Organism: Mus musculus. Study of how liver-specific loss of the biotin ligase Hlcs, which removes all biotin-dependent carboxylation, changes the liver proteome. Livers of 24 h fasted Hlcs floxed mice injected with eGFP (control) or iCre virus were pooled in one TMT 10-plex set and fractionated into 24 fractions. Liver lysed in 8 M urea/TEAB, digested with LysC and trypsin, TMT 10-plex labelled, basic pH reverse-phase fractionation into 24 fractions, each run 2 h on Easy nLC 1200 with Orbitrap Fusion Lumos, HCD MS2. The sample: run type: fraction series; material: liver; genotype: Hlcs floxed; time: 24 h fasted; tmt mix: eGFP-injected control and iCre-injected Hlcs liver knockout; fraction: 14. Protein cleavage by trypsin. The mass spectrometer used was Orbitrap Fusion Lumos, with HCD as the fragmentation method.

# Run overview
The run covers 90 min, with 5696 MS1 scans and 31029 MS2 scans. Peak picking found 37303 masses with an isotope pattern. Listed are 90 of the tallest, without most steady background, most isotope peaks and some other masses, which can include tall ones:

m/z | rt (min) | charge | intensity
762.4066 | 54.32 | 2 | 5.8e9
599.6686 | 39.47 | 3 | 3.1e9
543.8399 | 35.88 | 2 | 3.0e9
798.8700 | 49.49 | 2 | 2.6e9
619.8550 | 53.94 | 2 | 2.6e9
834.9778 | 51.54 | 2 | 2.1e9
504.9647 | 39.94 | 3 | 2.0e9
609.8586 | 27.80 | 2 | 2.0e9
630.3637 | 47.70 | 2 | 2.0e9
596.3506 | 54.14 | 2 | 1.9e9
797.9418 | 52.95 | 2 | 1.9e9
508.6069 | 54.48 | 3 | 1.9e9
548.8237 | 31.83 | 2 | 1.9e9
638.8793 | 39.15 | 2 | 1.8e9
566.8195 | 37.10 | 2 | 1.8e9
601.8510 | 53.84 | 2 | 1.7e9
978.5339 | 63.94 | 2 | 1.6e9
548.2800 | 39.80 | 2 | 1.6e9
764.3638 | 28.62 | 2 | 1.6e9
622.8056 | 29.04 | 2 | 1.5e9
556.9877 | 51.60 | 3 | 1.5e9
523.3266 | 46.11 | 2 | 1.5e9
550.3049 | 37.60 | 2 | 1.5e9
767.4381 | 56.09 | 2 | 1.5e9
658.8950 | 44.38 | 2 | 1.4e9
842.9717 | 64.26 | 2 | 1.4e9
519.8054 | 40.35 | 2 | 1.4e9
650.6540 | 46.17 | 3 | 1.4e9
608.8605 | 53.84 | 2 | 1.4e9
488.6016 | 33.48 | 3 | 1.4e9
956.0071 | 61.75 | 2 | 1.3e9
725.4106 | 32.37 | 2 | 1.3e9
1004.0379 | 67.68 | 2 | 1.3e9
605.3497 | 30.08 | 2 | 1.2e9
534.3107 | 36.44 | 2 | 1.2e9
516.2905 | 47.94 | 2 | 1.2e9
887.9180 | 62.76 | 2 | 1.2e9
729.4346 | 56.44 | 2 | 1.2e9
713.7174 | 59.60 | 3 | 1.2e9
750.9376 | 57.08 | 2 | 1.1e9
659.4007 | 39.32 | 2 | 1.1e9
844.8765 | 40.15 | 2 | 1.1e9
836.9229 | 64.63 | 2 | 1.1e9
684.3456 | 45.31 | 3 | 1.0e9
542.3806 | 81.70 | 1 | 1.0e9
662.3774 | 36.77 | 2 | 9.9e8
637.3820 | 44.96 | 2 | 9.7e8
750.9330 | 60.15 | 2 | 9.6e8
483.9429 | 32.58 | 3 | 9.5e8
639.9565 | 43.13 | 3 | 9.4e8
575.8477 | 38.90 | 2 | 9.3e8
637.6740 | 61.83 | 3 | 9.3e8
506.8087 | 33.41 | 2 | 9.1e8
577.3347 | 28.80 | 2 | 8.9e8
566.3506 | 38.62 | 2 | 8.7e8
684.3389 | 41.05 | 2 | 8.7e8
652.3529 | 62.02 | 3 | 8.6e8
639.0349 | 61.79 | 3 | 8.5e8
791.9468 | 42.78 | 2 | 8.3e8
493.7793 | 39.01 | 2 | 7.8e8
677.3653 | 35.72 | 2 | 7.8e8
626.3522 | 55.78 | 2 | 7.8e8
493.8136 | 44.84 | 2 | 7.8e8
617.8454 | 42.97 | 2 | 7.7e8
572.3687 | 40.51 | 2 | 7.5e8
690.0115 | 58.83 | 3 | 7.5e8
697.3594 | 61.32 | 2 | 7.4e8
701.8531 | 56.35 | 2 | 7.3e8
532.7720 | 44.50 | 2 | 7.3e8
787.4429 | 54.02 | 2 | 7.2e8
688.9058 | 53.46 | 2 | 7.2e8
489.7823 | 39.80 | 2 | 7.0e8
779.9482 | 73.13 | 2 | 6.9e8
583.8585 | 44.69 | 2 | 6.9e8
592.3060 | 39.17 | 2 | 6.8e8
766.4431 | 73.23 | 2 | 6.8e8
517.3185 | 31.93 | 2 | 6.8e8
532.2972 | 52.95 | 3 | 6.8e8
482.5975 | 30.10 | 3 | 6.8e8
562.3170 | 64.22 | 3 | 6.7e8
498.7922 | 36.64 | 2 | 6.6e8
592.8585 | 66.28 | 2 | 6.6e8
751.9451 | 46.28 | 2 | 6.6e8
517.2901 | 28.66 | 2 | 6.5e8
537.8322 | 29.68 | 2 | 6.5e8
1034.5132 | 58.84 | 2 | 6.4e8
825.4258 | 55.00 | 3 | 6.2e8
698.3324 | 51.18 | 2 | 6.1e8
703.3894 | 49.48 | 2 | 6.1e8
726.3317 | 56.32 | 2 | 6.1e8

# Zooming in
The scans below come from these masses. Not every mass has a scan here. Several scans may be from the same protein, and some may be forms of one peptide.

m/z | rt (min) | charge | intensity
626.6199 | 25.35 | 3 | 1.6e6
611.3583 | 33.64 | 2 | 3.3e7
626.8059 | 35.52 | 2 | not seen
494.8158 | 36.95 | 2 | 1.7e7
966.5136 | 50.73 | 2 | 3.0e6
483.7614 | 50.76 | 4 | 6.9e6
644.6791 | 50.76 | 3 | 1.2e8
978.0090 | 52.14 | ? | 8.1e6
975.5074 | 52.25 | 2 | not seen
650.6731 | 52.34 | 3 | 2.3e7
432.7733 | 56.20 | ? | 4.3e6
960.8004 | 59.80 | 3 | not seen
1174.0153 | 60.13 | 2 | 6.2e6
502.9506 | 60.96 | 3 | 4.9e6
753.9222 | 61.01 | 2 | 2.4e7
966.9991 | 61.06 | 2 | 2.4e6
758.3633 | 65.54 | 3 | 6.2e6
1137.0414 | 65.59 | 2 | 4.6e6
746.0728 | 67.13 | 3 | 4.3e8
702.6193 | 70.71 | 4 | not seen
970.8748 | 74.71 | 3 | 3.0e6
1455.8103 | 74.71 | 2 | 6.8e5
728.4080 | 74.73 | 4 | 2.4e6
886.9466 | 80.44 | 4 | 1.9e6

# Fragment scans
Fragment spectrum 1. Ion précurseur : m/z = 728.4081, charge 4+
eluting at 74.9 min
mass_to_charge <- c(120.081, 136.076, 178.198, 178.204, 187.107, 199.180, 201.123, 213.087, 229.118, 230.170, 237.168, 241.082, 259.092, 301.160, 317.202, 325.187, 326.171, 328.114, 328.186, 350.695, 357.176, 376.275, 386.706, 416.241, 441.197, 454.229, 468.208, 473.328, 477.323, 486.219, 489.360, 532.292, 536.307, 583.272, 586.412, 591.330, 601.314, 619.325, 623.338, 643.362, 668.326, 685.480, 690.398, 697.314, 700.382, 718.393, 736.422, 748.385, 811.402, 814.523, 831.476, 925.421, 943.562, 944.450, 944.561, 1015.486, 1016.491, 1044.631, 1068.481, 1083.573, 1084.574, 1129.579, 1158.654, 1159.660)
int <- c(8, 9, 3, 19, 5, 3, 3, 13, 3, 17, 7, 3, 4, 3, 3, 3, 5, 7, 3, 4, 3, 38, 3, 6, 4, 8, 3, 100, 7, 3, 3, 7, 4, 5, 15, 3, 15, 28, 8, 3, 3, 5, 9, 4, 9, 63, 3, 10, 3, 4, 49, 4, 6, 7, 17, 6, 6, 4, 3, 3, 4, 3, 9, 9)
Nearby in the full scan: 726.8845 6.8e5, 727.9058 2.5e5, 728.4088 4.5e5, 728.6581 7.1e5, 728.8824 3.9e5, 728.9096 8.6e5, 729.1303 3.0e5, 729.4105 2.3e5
Matched peaks: int SV (187.107); int DL-CO (201.123); int DP (213.087); int DL (229.118); whole tag (230.170); y2²⁺ (237.168); int EE-H2O (241.082); int EE (259.092); b1 (317.202); int PDL (326.171); int DPD (328.114); int IVD (328.186); int DLQ (357.176); y1 (376.275); int DPDL (441.197); int PDLQ (454.229); y2 (473.328); int DLQE (486.219); b4 (532.292); int PDLQE (583.272); y3 (586.412); a5 (591.330); b5-H2O (601.314); b5 (619.325); y4 (685.480); a6 (690.398); int PDLQEN (697.314); b6-H2O (700.382); b6 (718.393); y5 (814.523); b7 (831.476); y6 (943.562); b8 (944.561); b10 (1158.654); b10 M+1 (1159.660)
Top candidate: (+229.16)-SSGASVLIVDPDLQENLEEVLPK(+229.16)
Reliability: 0.99

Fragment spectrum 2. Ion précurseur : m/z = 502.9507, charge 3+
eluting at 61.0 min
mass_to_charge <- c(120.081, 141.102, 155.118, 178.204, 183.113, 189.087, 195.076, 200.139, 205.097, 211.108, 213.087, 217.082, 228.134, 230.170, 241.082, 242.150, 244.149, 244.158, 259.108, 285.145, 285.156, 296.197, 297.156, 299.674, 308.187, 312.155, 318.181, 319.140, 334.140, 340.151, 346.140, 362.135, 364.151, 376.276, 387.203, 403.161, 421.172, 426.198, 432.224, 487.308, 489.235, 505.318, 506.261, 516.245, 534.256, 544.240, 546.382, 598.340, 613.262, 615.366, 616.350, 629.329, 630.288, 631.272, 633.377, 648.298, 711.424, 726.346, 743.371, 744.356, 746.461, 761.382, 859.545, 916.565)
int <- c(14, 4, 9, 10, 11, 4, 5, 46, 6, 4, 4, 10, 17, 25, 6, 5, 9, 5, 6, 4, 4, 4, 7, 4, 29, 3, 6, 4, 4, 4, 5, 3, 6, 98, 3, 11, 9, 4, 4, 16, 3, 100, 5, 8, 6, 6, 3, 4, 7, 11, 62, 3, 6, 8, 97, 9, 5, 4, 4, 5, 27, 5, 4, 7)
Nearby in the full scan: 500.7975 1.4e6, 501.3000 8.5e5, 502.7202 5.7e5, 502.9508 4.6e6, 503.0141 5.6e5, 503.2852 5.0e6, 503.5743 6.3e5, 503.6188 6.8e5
Matched peaks: Imm-F (120.081); int SE-CO (189.087); a2 (200.139); int FG (205.097); b2-NH3 (211.108); int SE (217.082); b2 (228.134); whole tag (230.170); int IQ (242.150); y2-H2O²⁺ (244.158); b3-H2O (297.156); y3-H2O²⁺ (308.187); int FGL (318.181); int EFG (334.140); int SEF-H2O (346.140); int SEF (364.151); y1 (376.276); int SEFG (421.172); b4-H2O (426.198); y2-H2O (487.308); y2 (505.318); y3-H2O (615.366); y3-NH3 (616.350); b6-H2O (630.288); b6-NH3 (631.272); y3 (633.377); b6 (648.298); b7-H2O (743.371); b7-NH3 (744.356); y4 (746.461); b7 (761.382); y5 (859.545); y6 (916.565)
Top candidate: NLSEFGLIQEK(+229.16)
Reliability: 0.99

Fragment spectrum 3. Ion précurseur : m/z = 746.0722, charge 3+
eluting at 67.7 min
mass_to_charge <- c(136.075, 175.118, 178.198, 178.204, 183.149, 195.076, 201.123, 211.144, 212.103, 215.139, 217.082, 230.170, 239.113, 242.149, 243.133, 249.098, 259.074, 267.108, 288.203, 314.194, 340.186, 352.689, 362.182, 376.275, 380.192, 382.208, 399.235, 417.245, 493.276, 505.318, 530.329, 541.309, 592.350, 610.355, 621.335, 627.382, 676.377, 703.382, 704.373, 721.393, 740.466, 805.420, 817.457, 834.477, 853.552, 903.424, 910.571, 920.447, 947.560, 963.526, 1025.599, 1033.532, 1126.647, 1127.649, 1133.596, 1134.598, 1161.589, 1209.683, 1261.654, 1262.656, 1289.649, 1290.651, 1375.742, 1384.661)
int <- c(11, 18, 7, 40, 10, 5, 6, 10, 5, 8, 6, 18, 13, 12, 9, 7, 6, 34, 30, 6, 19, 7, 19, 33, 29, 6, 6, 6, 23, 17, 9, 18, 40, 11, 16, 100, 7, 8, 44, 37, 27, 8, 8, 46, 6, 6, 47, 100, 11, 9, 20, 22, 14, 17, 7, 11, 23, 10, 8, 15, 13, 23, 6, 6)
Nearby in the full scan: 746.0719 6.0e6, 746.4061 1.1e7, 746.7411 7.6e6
Matched peaks: Imm-Y (136.075); whole tag (230.170); b6²⁺ (352.689); y1 (376.275); b3-NH3 (382.208); b3 (399.235); y2 (505.318); b5 (541.309); y3 (592.350); a6 (676.377); y4-H2O (703.382); b6 (704.373); y4 (721.393); b7 (805.420); y5-NH3 (817.457); y5 (834.477); b8-NH3 (903.424); b8 (920.447); y6 (947.560); b9 (1033.532); a10 (1133.596); b10 (1161.589); a11 (1261.654); b11 (1289.649)
Top candidate: RLEAAYTDLQQILESEK(+229.16)
Reliability: 0.99

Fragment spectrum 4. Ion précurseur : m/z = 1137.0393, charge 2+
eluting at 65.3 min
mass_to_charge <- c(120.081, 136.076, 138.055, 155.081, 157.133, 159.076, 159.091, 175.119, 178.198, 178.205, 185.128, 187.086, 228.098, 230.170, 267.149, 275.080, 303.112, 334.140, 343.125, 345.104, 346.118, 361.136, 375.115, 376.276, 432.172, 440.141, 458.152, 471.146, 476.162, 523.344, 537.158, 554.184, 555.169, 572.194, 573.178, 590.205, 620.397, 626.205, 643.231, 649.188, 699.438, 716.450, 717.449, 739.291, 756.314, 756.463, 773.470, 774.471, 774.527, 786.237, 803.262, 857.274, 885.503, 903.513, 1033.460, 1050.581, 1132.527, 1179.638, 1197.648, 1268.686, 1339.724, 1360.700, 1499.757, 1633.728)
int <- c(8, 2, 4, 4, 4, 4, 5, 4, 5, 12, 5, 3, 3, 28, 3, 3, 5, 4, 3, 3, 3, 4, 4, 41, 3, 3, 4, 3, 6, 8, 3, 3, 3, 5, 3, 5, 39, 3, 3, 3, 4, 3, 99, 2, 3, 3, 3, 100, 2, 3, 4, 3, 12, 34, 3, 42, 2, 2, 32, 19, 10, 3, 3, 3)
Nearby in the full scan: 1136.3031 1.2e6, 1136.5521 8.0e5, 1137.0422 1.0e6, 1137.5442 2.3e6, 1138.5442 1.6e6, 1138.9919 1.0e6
Matched peaks: Imm-F (120.081); int GP (155.081); a2 (157.133); int TG (159.076); b2 (185.128); whole tag (230.170); int NC(+57.02) (275.080); int C(+57.02)AA (303.112); int FEG (334.140); int DDN (345.104); int NC(+57.02)A (346.118); int TGSD (361.136); int GSDD (375.115); y1 (376.276); y2 (523.344); y3 (620.397); y4-H2O (699.438); y4 (717.449); b8-H2O (756.314); y5 (774.471); y6-H2O (885.503); y6 (903.513); y7 (1050.581); y8-H2O (1179.638); y8 (1197.648); y9 (1268.686); y10 (1339.724); y11 (1499.757)
Top candidate: LATGSDDNC(+57.02)AAFFEGPPFK(+229.16)
Reliability: 0.99

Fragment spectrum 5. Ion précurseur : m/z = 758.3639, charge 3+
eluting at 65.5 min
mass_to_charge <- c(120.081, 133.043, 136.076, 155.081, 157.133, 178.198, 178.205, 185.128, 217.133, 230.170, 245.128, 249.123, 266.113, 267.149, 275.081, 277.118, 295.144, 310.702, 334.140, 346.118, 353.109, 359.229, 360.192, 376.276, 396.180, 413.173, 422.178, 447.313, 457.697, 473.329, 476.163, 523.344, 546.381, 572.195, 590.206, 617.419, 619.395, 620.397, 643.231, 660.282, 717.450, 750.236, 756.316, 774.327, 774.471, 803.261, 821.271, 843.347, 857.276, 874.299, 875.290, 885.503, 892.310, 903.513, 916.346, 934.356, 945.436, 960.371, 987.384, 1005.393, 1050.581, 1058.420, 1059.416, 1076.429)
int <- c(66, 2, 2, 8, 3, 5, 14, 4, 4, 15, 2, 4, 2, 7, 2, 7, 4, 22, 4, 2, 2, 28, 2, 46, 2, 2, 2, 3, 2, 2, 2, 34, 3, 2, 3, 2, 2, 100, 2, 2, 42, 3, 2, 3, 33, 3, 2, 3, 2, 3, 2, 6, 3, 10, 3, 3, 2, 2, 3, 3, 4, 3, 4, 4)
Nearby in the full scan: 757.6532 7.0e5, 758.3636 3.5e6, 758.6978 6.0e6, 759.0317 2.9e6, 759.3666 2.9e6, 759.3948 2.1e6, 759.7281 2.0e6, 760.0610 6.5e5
The same neutral mass as scan 4, at another charge and at about the same time. The peaks in common include that scan's b2, y1, y2, y3, y4, y5, y6 and y7.
Matched peaks: Imm-F (120.081); Imm-C(cam) (133.043); int GP (155.081); a2 (157.133); b2 (185.128); int PF-CO (217.133); whole tag (230.170); int PF (245.128); int FE-CO (249.123); int FF-CO (267.149); int NC(+57.02) (275.081); int FE (277.118); int FF (295.144); y3²⁺ (310.702); int FEG (334.140); int NC(+57.02)A (346.118); y4²⁺ (359.229); y1 (376.276); y2 (523.344); y3 (620.397); b7 (660.282); y4 (717.450); b8-H2O (756.316); b8 (774.327); y5 (774.471); y6-H2O (885.503); y6 (903.513); b9-H2O (916.346); b9 (934.356); b10-H2O (987.384); b10 (1005.393); y7 (1050.581); b11-H2O (1058.420); b11-H2O M+1 (1059.416); b11 (1076.429)
Top candidate: LATGSDDNC(+57.02)AAFFEGPPFK(+229.16)
Reliability: 0.99

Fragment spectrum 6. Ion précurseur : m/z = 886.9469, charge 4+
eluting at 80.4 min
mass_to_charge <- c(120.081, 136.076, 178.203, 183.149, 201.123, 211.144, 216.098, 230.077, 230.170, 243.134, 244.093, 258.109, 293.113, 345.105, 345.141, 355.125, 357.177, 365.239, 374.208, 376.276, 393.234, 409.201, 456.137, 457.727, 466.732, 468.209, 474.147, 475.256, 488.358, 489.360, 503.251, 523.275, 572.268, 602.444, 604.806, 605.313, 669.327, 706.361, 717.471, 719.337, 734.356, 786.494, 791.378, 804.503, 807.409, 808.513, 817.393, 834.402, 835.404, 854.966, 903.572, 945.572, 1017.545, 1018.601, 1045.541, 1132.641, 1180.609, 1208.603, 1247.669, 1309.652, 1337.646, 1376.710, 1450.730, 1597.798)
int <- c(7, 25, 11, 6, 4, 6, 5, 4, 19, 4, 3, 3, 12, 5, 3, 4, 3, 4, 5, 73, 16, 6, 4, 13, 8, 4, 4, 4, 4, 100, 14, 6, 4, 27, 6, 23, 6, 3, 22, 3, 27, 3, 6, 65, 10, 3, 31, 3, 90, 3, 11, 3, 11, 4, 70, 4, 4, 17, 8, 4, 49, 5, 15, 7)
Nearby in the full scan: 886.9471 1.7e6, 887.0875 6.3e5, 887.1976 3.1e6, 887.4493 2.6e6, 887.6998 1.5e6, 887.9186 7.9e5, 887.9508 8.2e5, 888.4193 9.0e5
Matched peaks: Imm-F (120.081); Imm-Y (136.076); int PL-CO (183.149); int PL (211.144); int SQ (216.098); int DN (230.077); whole tag (230.170); int EI (243.134); int EN (244.093); int QE (258.109); int YE (293.113); int DND (345.105); int SQE (345.141); int ENL (357.177); a1 (365.239); int PLY (374.208); y1 (376.276); b1 (393.234); int EDND (474.147); int TPLY (475.256); y2 (489.360); int PLYE (503.251); y3 (602.444); b3 (605.313); a4 (706.361); y4 (717.471); b4 (734.356); y5-H2O (786.494); y5 (804.503); a5 (807.409); b5-H2O (817.393); b5 (835.404); y6 (903.572); a7 (1017.545); y7 (1018.601); b7 (1045.541); y8 (1132.641); a8 (1180.609); b8 (1208.603); y9 (1247.669); a9 (1309.652); b9 (1337.646); y10 (1376.710); b10 (1450.730); b11 (1597.798)
Top candidate: (+229.16)-YPDETPLYEIFSQENLEDNDVSDILK(+229.16)
Reliability: 0.99

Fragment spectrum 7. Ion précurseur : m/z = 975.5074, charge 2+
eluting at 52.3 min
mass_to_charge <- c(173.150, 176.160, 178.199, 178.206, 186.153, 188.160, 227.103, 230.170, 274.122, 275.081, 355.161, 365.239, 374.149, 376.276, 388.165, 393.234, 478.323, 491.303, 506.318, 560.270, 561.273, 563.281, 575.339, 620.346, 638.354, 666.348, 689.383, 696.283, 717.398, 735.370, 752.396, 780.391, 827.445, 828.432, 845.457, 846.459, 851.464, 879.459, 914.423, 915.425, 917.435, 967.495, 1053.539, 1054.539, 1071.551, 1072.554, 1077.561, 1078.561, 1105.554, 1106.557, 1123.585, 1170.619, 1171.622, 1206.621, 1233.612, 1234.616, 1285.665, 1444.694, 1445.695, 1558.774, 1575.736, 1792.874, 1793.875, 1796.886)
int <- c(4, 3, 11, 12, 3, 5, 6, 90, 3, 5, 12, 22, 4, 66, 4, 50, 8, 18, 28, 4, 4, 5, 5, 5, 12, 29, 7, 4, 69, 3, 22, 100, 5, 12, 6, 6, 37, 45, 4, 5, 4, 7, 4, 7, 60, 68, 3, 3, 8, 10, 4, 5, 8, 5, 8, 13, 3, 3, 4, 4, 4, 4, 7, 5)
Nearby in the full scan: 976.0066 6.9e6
Matched peaks: int PE (227.103); whole tag (230.170); int LC(+57.02) (274.122); int C(+57.02)N (275.081); int PEQ (355.161); a1 (365.239); int C(+57.02)NV (374.149); y1 (376.276); int LC(+57.02)N (388.165); b1 (393.234); a2 (478.323); y2 (491.303); b2 (506.318); y3 (620.346); a3 (638.354); b3 (666.348); int PEQPED (696.283); y4 (717.398); a4 (752.396); b4 (780.391); y5-H2O (827.445); y5-NH3 (828.432); y5 (845.457); y5 M+1 (846.459); a5 (851.464); b5 (879.459); y7-H2O (1053.539); y7 (1071.551); y7 M+1 (1072.554); a7 (1077.561); a7 M+1 (1078.561); b7 (1105.554); b7 M+1 (1106.557); y8 (1170.619); b8 (1233.612); y10 (1444.694); y10 M+1 (1445.695)
Top candidate: (+229.16)-YLC(+57.02)NVPEQPEDK(+229.16)
Reliability: 0.99

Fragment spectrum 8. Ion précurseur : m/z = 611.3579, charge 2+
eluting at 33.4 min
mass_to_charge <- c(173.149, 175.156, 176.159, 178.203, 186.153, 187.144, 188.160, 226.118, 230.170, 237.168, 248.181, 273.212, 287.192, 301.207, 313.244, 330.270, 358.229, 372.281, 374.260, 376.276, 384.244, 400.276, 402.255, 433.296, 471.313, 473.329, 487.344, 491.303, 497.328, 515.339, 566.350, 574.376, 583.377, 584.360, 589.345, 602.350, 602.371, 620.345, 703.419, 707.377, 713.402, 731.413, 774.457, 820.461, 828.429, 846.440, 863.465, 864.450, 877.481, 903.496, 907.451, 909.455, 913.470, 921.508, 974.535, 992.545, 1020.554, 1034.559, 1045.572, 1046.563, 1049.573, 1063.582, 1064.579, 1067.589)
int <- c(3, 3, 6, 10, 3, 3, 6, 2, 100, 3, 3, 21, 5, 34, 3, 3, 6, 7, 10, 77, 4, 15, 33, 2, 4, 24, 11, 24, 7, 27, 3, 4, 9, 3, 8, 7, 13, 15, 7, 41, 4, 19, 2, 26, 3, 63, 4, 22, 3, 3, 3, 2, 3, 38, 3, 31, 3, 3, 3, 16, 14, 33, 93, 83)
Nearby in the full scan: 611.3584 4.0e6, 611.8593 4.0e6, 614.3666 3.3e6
Matched peaks: whole tag (230.170); a1 (273.212); b1 (301.207); a2 (374.260); y1 (376.276); b2-H2O (384.244); b2 (402.255); a3 (487.344); y2 (491.303); b3-H2O (497.328); b3 (515.339); a4 (574.376); b4-H2O (584.360); p-H2O²⁺ (602.350); b4 (602.371); y3 (620.345); a5 (703.419); y4 (707.377); b5-H2O (713.402); b5 (731.413); y5 (820.461); b6-H2O (828.429); b6 (846.440); y6-H2O (903.496); y6 (921.508)
Top candidate: (+229.16)-ATLSEDK(+229.16)
Reliability: 0.99

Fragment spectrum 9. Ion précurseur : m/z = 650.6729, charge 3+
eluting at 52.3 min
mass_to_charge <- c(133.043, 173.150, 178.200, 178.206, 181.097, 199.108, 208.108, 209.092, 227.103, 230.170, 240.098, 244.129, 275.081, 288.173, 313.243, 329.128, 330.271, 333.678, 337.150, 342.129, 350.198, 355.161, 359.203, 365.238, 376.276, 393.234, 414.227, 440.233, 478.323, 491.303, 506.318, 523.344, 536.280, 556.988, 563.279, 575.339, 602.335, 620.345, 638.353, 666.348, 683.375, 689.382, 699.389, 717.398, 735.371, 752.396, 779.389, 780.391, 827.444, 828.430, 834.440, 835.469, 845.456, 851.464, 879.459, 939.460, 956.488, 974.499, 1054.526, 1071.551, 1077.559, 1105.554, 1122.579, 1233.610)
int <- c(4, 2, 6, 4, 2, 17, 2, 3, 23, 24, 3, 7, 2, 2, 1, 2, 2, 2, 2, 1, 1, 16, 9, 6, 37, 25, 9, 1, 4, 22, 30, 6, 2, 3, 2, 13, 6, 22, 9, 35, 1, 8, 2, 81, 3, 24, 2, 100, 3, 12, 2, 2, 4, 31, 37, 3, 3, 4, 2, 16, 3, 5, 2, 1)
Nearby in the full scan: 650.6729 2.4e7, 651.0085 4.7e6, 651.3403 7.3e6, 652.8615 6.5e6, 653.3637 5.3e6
Same neutral mass as scan 7, at another charge and at about the same time. Recurring here: scan 7's b7, b8, y1, y2, y3, y4, y5 and y7.
Matched peaks: Imm-C(cam) (133.043); int PE-CO (199.108); int PE-H2O (209.092); int PE (227.103); whole tag (230.170); int C(+57.02)N (275.081); int PEQ-H2O (337.150); int PED (342.129); y4-H2O²⁺ (350.198); int PEQ (355.161); y4²⁺ (359.203); a1 (365.238); y1 (376.276); b1 (393.234); y5-H2O²⁺ (414.227); a2 (478.323); y2 (491.303); b2 (506.318); y7²⁺ (536.280); y3-H2O (602.335); y3 (620.345); a3 (638.353); b3 (666.348); y4-H2O (699.389); y4 (717.398); a4 (752.396); y11²⁺ (779.389); b4 (780.391); y5-H2O (827.444); y5-NH3 (828.430); y5 (845.456); a5 (851.464); b5 (879.459); y6-H2O (956.488); y6 (974.499); y7-NH3 (1054.526); y7 (1071.551); a7 (1077.559); b7 (1105.554); b8 (1233.610)
Top candidate: (+229.16)-YLC(+57.02)NVPEQPEDK(+229.16)
Reliability: 0.99

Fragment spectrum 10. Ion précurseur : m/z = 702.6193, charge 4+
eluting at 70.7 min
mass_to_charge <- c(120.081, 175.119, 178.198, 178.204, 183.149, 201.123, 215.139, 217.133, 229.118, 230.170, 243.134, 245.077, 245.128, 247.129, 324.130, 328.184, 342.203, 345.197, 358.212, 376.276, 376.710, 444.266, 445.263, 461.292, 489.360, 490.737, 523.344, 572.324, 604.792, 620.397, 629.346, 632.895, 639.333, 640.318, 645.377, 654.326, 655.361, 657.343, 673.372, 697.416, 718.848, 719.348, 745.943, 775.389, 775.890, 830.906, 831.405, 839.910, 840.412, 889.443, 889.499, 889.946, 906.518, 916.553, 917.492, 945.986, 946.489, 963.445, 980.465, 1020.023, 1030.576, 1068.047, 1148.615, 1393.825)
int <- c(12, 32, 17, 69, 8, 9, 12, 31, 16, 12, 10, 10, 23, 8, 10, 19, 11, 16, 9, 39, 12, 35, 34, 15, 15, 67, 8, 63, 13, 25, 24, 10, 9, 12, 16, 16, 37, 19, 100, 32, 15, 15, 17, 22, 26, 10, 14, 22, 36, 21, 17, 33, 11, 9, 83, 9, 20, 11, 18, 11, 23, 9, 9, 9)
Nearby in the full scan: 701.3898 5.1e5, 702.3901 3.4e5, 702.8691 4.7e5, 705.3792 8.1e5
Matched peaks: Imm-F (120.081); y1 (175.119); int VE-CO (201.123); int EL-CO (215.139); int PF-CO (217.133); int VE (229.118); whole tag (230.170); int EL (243.134); int PF (245.128); int GHE (324.130); int VLD (328.184); int LVE (342.203); b1 (345.197); int PFL (358.212); b2 (444.266); y4 (445.263); y9²⁺ (490.737); b3 (572.324); y11²⁺ (604.792); y6-H2O (639.333); y6-NH3 (640.318); a4 (645.377); y12²⁺ (654.326); b4-H2O (655.361); y6 (657.343); b4 (673.372); y13²⁺ (718.848); y13²⁺ M+1 (719.348); y14²⁺ (775.389); y14²⁺ M+1 (775.890); y15-H2O²⁺ (830.906); y15-NH3²⁺ (831.405); y15²⁺ (839.910); y15²⁺ M+1 (840.412); y16²⁺ (889.443); a6 (889.499); y16²⁺ M+1 (889.946); b6 (917.492); y17²⁺ (945.986); y17²⁺ M+1 (946.489); y9-NH3 (963.445); y9 (980.465); b7 (1030.576); y19²⁺ (1068.047)
Top candidate: (+229.16)-DVQTPFLVELEVLDGHEPDGGRR
Reliability: 0.99

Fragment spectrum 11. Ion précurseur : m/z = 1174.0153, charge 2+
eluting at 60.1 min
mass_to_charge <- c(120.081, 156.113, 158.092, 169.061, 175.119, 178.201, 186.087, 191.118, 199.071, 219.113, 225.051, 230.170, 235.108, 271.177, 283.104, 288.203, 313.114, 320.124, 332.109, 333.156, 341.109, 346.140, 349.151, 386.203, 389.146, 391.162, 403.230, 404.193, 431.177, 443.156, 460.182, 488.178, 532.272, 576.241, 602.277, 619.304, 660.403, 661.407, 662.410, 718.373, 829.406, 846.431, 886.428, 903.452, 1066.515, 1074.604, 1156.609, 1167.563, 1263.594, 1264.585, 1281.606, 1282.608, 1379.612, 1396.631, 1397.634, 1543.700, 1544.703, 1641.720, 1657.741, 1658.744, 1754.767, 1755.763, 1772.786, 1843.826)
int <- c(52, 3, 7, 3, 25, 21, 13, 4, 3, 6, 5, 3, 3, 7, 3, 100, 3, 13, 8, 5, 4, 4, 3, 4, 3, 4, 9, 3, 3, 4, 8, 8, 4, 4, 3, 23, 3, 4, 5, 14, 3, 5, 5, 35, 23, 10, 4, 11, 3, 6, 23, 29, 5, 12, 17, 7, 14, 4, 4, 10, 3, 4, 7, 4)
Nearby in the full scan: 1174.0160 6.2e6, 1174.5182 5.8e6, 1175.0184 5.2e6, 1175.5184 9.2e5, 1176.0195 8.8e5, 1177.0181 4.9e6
Matched peaks: Imm-F (120.081); y1-NH3 (158.092); y1 (175.119); int AN (186.087); int FA-CO (191.118); int FA (219.113); y2-NH3 (271.177); y2 (288.203); b3 (320.124); int SED (332.109); int FAN (333.156); int YGQ (349.151); y3-NH3 (386.203); b4 (391.162); y3 (403.230); int FANA (404.193); int VSED (431.177); b5-NH3 (488.178); y4 (532.272); b6 (576.241); y5-NH3 (602.277); y5 (619.304); y6 (718.373); y7-NH3 (829.406); y7 (846.431); y8-NH3 (886.428); y8 (903.452); y9 (1066.515); y10 (1167.563); y11-H2O (1263.594); y11-NH3 (1264.585); y11 (1281.606); y11 M+1 (1282.608); y12-NH3 (1379.612); y12 (1396.631); y12 M+1 (1397.634); y13 (1543.700); y14 (1657.741); y15-NH3 (1754.767); y15-NH3 M+1 (1755.763)
Top candidate: GDFANANNFDNTYGQVSEDLR
Reliability: 0.99

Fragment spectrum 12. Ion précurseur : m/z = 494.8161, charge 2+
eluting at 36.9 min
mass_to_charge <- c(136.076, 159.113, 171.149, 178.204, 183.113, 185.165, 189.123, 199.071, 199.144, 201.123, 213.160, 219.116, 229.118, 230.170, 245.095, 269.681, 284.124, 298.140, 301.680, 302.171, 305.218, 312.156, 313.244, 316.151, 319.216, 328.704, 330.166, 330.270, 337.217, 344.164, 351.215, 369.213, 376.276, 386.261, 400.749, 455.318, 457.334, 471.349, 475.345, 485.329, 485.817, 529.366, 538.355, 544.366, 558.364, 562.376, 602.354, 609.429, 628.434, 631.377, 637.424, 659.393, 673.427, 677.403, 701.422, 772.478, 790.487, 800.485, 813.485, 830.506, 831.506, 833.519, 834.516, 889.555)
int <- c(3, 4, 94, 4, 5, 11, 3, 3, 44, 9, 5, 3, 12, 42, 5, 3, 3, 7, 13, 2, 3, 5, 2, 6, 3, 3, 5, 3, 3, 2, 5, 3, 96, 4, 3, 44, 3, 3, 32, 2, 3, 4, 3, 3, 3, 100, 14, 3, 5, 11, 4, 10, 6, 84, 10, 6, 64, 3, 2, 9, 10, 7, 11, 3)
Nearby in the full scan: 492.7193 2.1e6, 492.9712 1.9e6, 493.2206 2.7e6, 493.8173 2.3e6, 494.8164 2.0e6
Matched peaks: a2 (171.149); int VL-CO (185.165); b2 (199.144); int LD-CO (201.123); int VL (213.160); int LD (229.118); whole tag (230.170); int LDS-H2O (298.140); int LDS (316.151); y1 (376.276); y2-H2O (457.334); y2 (475.345); y3-H2O (544.366); y3 (562.376); y4-H2O (659.393); y4 (677.403); y5-H2O (772.478); y5 (790.487); y6 (889.555)
Top candidate: VVLDSVK(+229.16)
Reliability: 0.99

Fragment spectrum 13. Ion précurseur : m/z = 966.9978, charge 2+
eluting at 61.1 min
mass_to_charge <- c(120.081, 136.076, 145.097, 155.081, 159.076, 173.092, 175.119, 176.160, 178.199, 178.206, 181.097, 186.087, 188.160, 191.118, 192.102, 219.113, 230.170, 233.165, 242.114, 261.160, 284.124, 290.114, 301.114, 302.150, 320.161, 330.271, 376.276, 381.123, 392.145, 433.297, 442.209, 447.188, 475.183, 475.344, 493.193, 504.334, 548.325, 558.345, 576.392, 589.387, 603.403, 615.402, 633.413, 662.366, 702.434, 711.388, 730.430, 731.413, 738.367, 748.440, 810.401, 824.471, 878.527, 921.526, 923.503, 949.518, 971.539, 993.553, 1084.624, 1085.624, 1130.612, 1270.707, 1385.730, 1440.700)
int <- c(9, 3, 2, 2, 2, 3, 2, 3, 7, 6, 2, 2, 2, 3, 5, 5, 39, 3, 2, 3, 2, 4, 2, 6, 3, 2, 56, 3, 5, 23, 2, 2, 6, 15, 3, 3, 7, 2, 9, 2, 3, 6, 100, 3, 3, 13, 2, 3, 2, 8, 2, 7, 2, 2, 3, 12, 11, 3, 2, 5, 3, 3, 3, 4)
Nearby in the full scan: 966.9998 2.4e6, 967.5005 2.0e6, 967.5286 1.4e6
Matched peaks: Imm-F (120.081); Imm-Y (136.076); a2 (191.118); b2 (219.113); whole tag (230.170); int DGQ (301.114); b3-H2O (302.150); b3 (320.161); y1 (376.276); y2 (433.297); y3 (548.325); y4 (711.388); y5 (824.471); y6 (971.539); y7 (1084.624)
Top candidate: FATASADGQIFIYDGK(+229.16)
Reliability: 0.99

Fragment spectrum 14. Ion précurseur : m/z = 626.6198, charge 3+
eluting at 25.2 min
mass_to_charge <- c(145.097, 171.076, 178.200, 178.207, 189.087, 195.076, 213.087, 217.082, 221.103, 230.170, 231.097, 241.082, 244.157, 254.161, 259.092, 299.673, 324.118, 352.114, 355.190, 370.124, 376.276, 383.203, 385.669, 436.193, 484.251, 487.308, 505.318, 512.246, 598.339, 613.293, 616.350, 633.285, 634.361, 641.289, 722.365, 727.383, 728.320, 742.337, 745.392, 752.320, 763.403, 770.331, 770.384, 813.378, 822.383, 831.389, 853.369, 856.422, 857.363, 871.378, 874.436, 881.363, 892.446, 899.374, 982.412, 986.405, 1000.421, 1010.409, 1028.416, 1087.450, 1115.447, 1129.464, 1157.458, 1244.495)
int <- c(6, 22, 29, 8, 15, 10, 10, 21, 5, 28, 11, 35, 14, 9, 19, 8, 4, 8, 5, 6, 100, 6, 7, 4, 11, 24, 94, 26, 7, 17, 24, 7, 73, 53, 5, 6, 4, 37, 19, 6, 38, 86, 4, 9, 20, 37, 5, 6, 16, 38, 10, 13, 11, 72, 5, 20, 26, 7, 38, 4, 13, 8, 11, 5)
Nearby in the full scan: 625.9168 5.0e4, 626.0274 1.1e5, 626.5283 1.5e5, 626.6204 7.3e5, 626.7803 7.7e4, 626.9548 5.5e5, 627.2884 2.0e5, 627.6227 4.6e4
Matched peaks: a2 (189.087); int DP (213.087); b2 (217.082); whole tag (230.170); int EE-CO (231.097); int EE-H2O (241.082); y2-H2O²⁺ (244.157); int PR (254.161); int EE (259.092); y1 (376.276); int PRE (383.203); y2-H2O (487.308); y2 (505.318); int PREE (512.246); y3-H2O (616.350); y3 (634.361); int PREEE (641.289); b6 (728.320); y4-H2O (745.392); y4 (763.403); int PREEEE (770.331); y11-H2O²⁺ (822.383); y11²⁺ (831.389); b7 (857.363); y5-H2O (874.436); y5 (892.446); b8 (986.405); a9 (1087.450); b9 (1115.447); b10 (1244.495)
Top candidate: TDPREEEEEEEEK(+229.16)
Reliability: 0.99

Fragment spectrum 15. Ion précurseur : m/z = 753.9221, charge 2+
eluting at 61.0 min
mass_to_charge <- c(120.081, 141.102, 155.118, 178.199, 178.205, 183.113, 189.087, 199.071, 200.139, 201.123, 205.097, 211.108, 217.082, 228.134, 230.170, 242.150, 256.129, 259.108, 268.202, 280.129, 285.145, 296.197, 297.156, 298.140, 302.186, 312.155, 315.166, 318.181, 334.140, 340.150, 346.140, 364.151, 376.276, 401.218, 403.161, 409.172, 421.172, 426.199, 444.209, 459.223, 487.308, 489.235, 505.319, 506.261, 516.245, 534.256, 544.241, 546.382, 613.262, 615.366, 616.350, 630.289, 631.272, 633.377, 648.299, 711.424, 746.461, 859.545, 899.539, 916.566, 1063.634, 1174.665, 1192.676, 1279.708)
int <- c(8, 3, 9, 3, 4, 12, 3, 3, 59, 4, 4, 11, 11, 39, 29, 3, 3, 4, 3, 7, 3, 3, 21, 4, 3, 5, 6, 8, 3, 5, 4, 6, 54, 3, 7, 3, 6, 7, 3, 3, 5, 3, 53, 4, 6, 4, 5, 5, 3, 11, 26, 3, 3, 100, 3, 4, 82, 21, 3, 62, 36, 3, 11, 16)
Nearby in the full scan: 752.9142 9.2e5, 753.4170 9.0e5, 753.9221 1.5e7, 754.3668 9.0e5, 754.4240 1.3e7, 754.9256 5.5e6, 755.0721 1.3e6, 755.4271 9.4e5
Same neutral mass as scan 2, at another charge and at about the same time. The peaks in common include scan 2's b2, b6, y1, y2, y3, y4, y5 and y6.
Matched peaks: Imm-F (120.081); int LS-H2O (183.113); int SE-CO (189.087); int SE-H2O (199.071); a2 (200.139); int LS (201.123); int FG (205.097); b2-NH3 (211.108); int SE (217.082); b2 (228.134); whole tag (230.170); int IQ (242.150); b3-H2O (297.156); b3-NH3 (298.140); b3 (315.166); int FGL (318.181); int EFG (334.140); int SEF-H2O (346.140); int SEF (364.151); y1 (376.276); int SEFG (421.172); b4-H2O (426.199); b4 (444.209); y2-H2O (487.308); y2 (505.319); y3-H2O (615.366); y3-NH3 (616.350); b6-H2O (630.289); b6-NH3 (631.272); y3 (633.377); b6 (648.299); y4 (746.461); y5 (859.545); y6-NH3 (899.539); y6 (916.566); y7 (1063.634); y8-H2O (1174.665); y8 (1192.676); y9 (1279.708)
Top candidate: NLSEFGLIQEK(+229.16)
Reliability: 0.99

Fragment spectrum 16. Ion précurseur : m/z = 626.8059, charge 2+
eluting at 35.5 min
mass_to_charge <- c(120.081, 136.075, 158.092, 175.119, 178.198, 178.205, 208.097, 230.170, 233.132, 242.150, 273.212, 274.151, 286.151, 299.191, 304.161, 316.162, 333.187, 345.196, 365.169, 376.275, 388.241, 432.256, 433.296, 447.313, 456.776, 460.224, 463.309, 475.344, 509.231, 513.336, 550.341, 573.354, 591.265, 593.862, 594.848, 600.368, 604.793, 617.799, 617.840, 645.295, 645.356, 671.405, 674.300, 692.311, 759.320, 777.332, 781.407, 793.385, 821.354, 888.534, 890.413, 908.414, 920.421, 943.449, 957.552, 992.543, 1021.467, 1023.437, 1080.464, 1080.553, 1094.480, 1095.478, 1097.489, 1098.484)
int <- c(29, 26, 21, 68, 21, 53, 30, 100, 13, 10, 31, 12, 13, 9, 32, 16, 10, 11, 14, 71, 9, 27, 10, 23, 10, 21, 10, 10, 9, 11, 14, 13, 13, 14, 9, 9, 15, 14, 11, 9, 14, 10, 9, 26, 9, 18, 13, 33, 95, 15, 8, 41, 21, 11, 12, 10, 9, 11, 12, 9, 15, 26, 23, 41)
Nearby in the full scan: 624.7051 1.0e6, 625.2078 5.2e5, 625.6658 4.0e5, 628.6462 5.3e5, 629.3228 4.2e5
Matched peaks: y1-NH3 (158.092); y1 (175.119); whole tag (230.170); y3-NH3 (316.162); y3 (333.187); b1 (345.196); y4 (432.256); b2 (460.224); b3 (591.265); p-H2O²⁺ (617.799); b4-H2O (674.300); b4 (692.311); y7 (793.385); b5 (821.354); y8 (908.414); b6 (920.421); b7 (1021.467)
Top candidate: (+229.16)-DDMTEVTGR
Reliability: 0.99

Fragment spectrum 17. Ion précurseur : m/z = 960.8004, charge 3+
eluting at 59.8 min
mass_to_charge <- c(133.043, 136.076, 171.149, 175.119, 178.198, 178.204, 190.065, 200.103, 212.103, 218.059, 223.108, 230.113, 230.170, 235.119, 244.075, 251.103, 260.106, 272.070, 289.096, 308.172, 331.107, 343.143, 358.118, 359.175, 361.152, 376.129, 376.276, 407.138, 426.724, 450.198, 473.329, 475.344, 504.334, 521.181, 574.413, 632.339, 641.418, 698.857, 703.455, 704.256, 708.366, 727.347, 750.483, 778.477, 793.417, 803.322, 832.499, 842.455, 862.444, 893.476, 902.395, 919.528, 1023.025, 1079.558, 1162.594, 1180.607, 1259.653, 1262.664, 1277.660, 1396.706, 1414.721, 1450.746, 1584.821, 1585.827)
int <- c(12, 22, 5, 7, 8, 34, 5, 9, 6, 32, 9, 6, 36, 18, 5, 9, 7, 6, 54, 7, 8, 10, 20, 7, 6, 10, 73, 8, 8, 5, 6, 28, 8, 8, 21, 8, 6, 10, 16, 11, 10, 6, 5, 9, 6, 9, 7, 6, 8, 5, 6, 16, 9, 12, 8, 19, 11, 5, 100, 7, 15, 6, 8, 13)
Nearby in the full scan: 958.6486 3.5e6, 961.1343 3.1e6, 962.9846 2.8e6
Matched peaks: a1 (133.043); Imm-Y (136.076); a2 (190.065); int AQ (200.103); int QT-H2O (212.103); b2 (218.059); int SY-CO (223.108); int QT (230.113); whole tag (230.170); int HP (235.119); int SY (251.103); int MQ (260.106); b3 (289.096); int GIH (308.172); int MQT-H2O (343.143); b4-H2O (358.118); int QVM (359.175); int MQT (361.152); b4 (376.129); y1 (376.276); int SYAQ (450.198); y2 (475.344); b5-H2O (521.181); y3 (574.413); y10-H2O²⁺ (698.857); y4 (703.455); int PTC(+57.02)SEE (704.256); y5 (832.499); y13²⁺ (842.455); y6 (919.528); y7 (1079.558); y8-H2O (1162.594); y8 (1180.607); y9-H2O (1259.653); y9 (1277.660); y10-H2O (1396.706); y10 (1414.721); y12 (1584.821); y12 M+1 (1585.827)
Top candidate: C(+57.02)GASYAQVMQTVGIHPTC(+57.02)SEEVVK(+229.16)
Reliability: 0.99

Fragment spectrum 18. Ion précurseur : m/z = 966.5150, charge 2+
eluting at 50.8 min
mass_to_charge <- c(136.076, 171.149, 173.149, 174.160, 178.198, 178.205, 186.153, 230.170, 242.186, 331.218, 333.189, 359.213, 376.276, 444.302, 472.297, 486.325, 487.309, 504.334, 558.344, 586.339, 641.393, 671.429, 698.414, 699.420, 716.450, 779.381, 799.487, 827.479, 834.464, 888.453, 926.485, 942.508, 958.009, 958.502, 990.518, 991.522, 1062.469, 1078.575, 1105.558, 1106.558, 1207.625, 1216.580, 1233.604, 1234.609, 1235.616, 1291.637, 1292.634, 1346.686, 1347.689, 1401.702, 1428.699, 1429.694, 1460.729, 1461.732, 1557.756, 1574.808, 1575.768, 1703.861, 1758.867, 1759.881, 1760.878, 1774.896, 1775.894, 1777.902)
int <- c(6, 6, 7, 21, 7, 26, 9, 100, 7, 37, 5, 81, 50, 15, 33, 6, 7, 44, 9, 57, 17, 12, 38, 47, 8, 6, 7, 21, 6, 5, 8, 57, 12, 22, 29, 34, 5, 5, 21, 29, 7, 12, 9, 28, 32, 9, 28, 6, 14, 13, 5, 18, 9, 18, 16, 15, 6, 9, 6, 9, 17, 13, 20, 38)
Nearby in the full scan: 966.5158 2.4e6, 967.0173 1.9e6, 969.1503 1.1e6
Matched peaks: Imm-Y (136.076); whole tag (230.170); a1 (331.218); b1 (359.213); y1 (376.276); a2 (444.302); b2 (472.297); y2-H2O (486.325); y2-NH3 (487.309); y2 (504.334); a3 (558.344); b3 (586.339); y3 (641.393); a4 (671.429); y4 (698.414); b4 (699.420); a5 (799.487); b5 (827.479); b6 (942.508); p-NH3²⁺ (958.009); p-NH3²⁺ M+1 (958.502); y6 (990.518); y6 M+1 (991.522); y8-NH3 (1216.580); y8 (1233.604); b8 (1234.609); b8 M+1 (1235.616); b9 (1291.637); y9 (1346.686); b10 (1428.699); y10 (1460.729)
Top candidate: (+229.16)-EINLQDYEGHQK(+229.16)
Reliability: 0.99

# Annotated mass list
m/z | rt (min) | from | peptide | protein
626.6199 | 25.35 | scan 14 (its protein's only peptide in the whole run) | TDPREEEEEEEEK(+229.16) | Serpina10 (rests on one peptide)
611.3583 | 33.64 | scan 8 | (+229.16)-ATLSEDK(+229.16) | Acad9
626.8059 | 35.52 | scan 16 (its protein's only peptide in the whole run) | (+229.16)-DDMTEVTGR | Ago1 (rests on one peptide)
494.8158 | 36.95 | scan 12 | VVLDSVK(+229.16) | Tbca
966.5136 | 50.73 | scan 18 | (+229.16)-EINLQDYEGHQK(+229.16) | Fga
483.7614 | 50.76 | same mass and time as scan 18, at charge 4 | (+229.16)-EINLQDYEGHQK(+229.16) | Fga
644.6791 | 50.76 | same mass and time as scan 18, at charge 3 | (+229.16)-EINLQDYEGHQK(+229.16) | Fga
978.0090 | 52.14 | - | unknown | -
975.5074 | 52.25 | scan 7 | (+229.16)-YLC(+57.02)NVPEQPEDK(+229.16) | Slc27a5
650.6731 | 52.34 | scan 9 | (+229.16)-YLC(+57.02)NVPEQPEDK(+229.16) | Slc27a5
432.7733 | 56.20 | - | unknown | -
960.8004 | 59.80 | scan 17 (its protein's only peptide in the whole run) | C(+57.02)GASYAQVMQTVGIHPTC(+57.02)SEEVVK(+229.16) | Txnrd2 (rests on one peptide)
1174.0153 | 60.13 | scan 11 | GDFANANNFDNTYGQVSEDLR | Fga
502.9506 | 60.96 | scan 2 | NLSEFGLIQEK(+229.16) | Acad9
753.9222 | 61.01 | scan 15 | NLSEFGLIQEK(+229.16) | Acad9
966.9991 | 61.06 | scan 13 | FATASADGQIFIYDGK(+229.16) | Wdr1
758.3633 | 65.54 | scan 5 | LATGSDDNC(+57.02)AAFFEGPPFK(+229.16) | Wdr1
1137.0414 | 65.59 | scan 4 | LATGSDDNC(+57.02)AAFFEGPPFK(+229.16) | Wdr1
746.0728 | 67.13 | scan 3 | RLEAAYTDLQQILESEK(+229.16) | Tbca
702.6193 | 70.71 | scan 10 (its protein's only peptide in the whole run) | (+229.16)-DVQTPFLVELEVLDGHEPDGGRR | Acot4 (rests on one peptide)
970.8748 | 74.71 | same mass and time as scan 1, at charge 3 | (+229.16)-SSGASVLIVDPDLQENLEEVLPK(+229.16) | Slc27a5
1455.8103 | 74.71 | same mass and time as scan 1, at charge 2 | (+229.16)-SSGASVLIVDPDLQENLEEVLPK(+229.16) | Slc27a5
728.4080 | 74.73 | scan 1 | (+229.16)-SSGASVLIVDPDLQENLEEVLPK(+229.16) | Slc27a5
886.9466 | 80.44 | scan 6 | (+229.16)-YPDETPLYEIFSQENLEDNDVSDILK(+229.16) | Rwdd1

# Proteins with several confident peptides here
- Scans 1, 7 and 9: 2 peptides of Long-chain fatty acid transport protein 5 (Slc27a5, Q4LDG0). These scans cover residues 218-240 and 387-398 of its 689 residues.
- Scans 2, 8 and 15: 2 peptides of Complex I assembly factor ACAD9, mitochondrial (Acad9, Q8JZN5). These scans cover residues 200-206 and 339-349 of its 625 residues.
- Scans 3 and 12: 2 peptides of Tubulin-specific chaperone A (Tbca, P48428). These scans cover residues 70-86 and 99-105 of its 108 residues.
- Scans 4, 5 and 13: 2 peptides of WD repeat-containing protein 1 (Wdr1, O88342). These scans cover residues 162-180 and 204-219 of its 606 residues.
- Scans 11 and 18: 2 peptides of Fibrinogen alpha chain (Fga, E9PV24). These scans cover residues 116-136 and 192-203 of its 789 residues.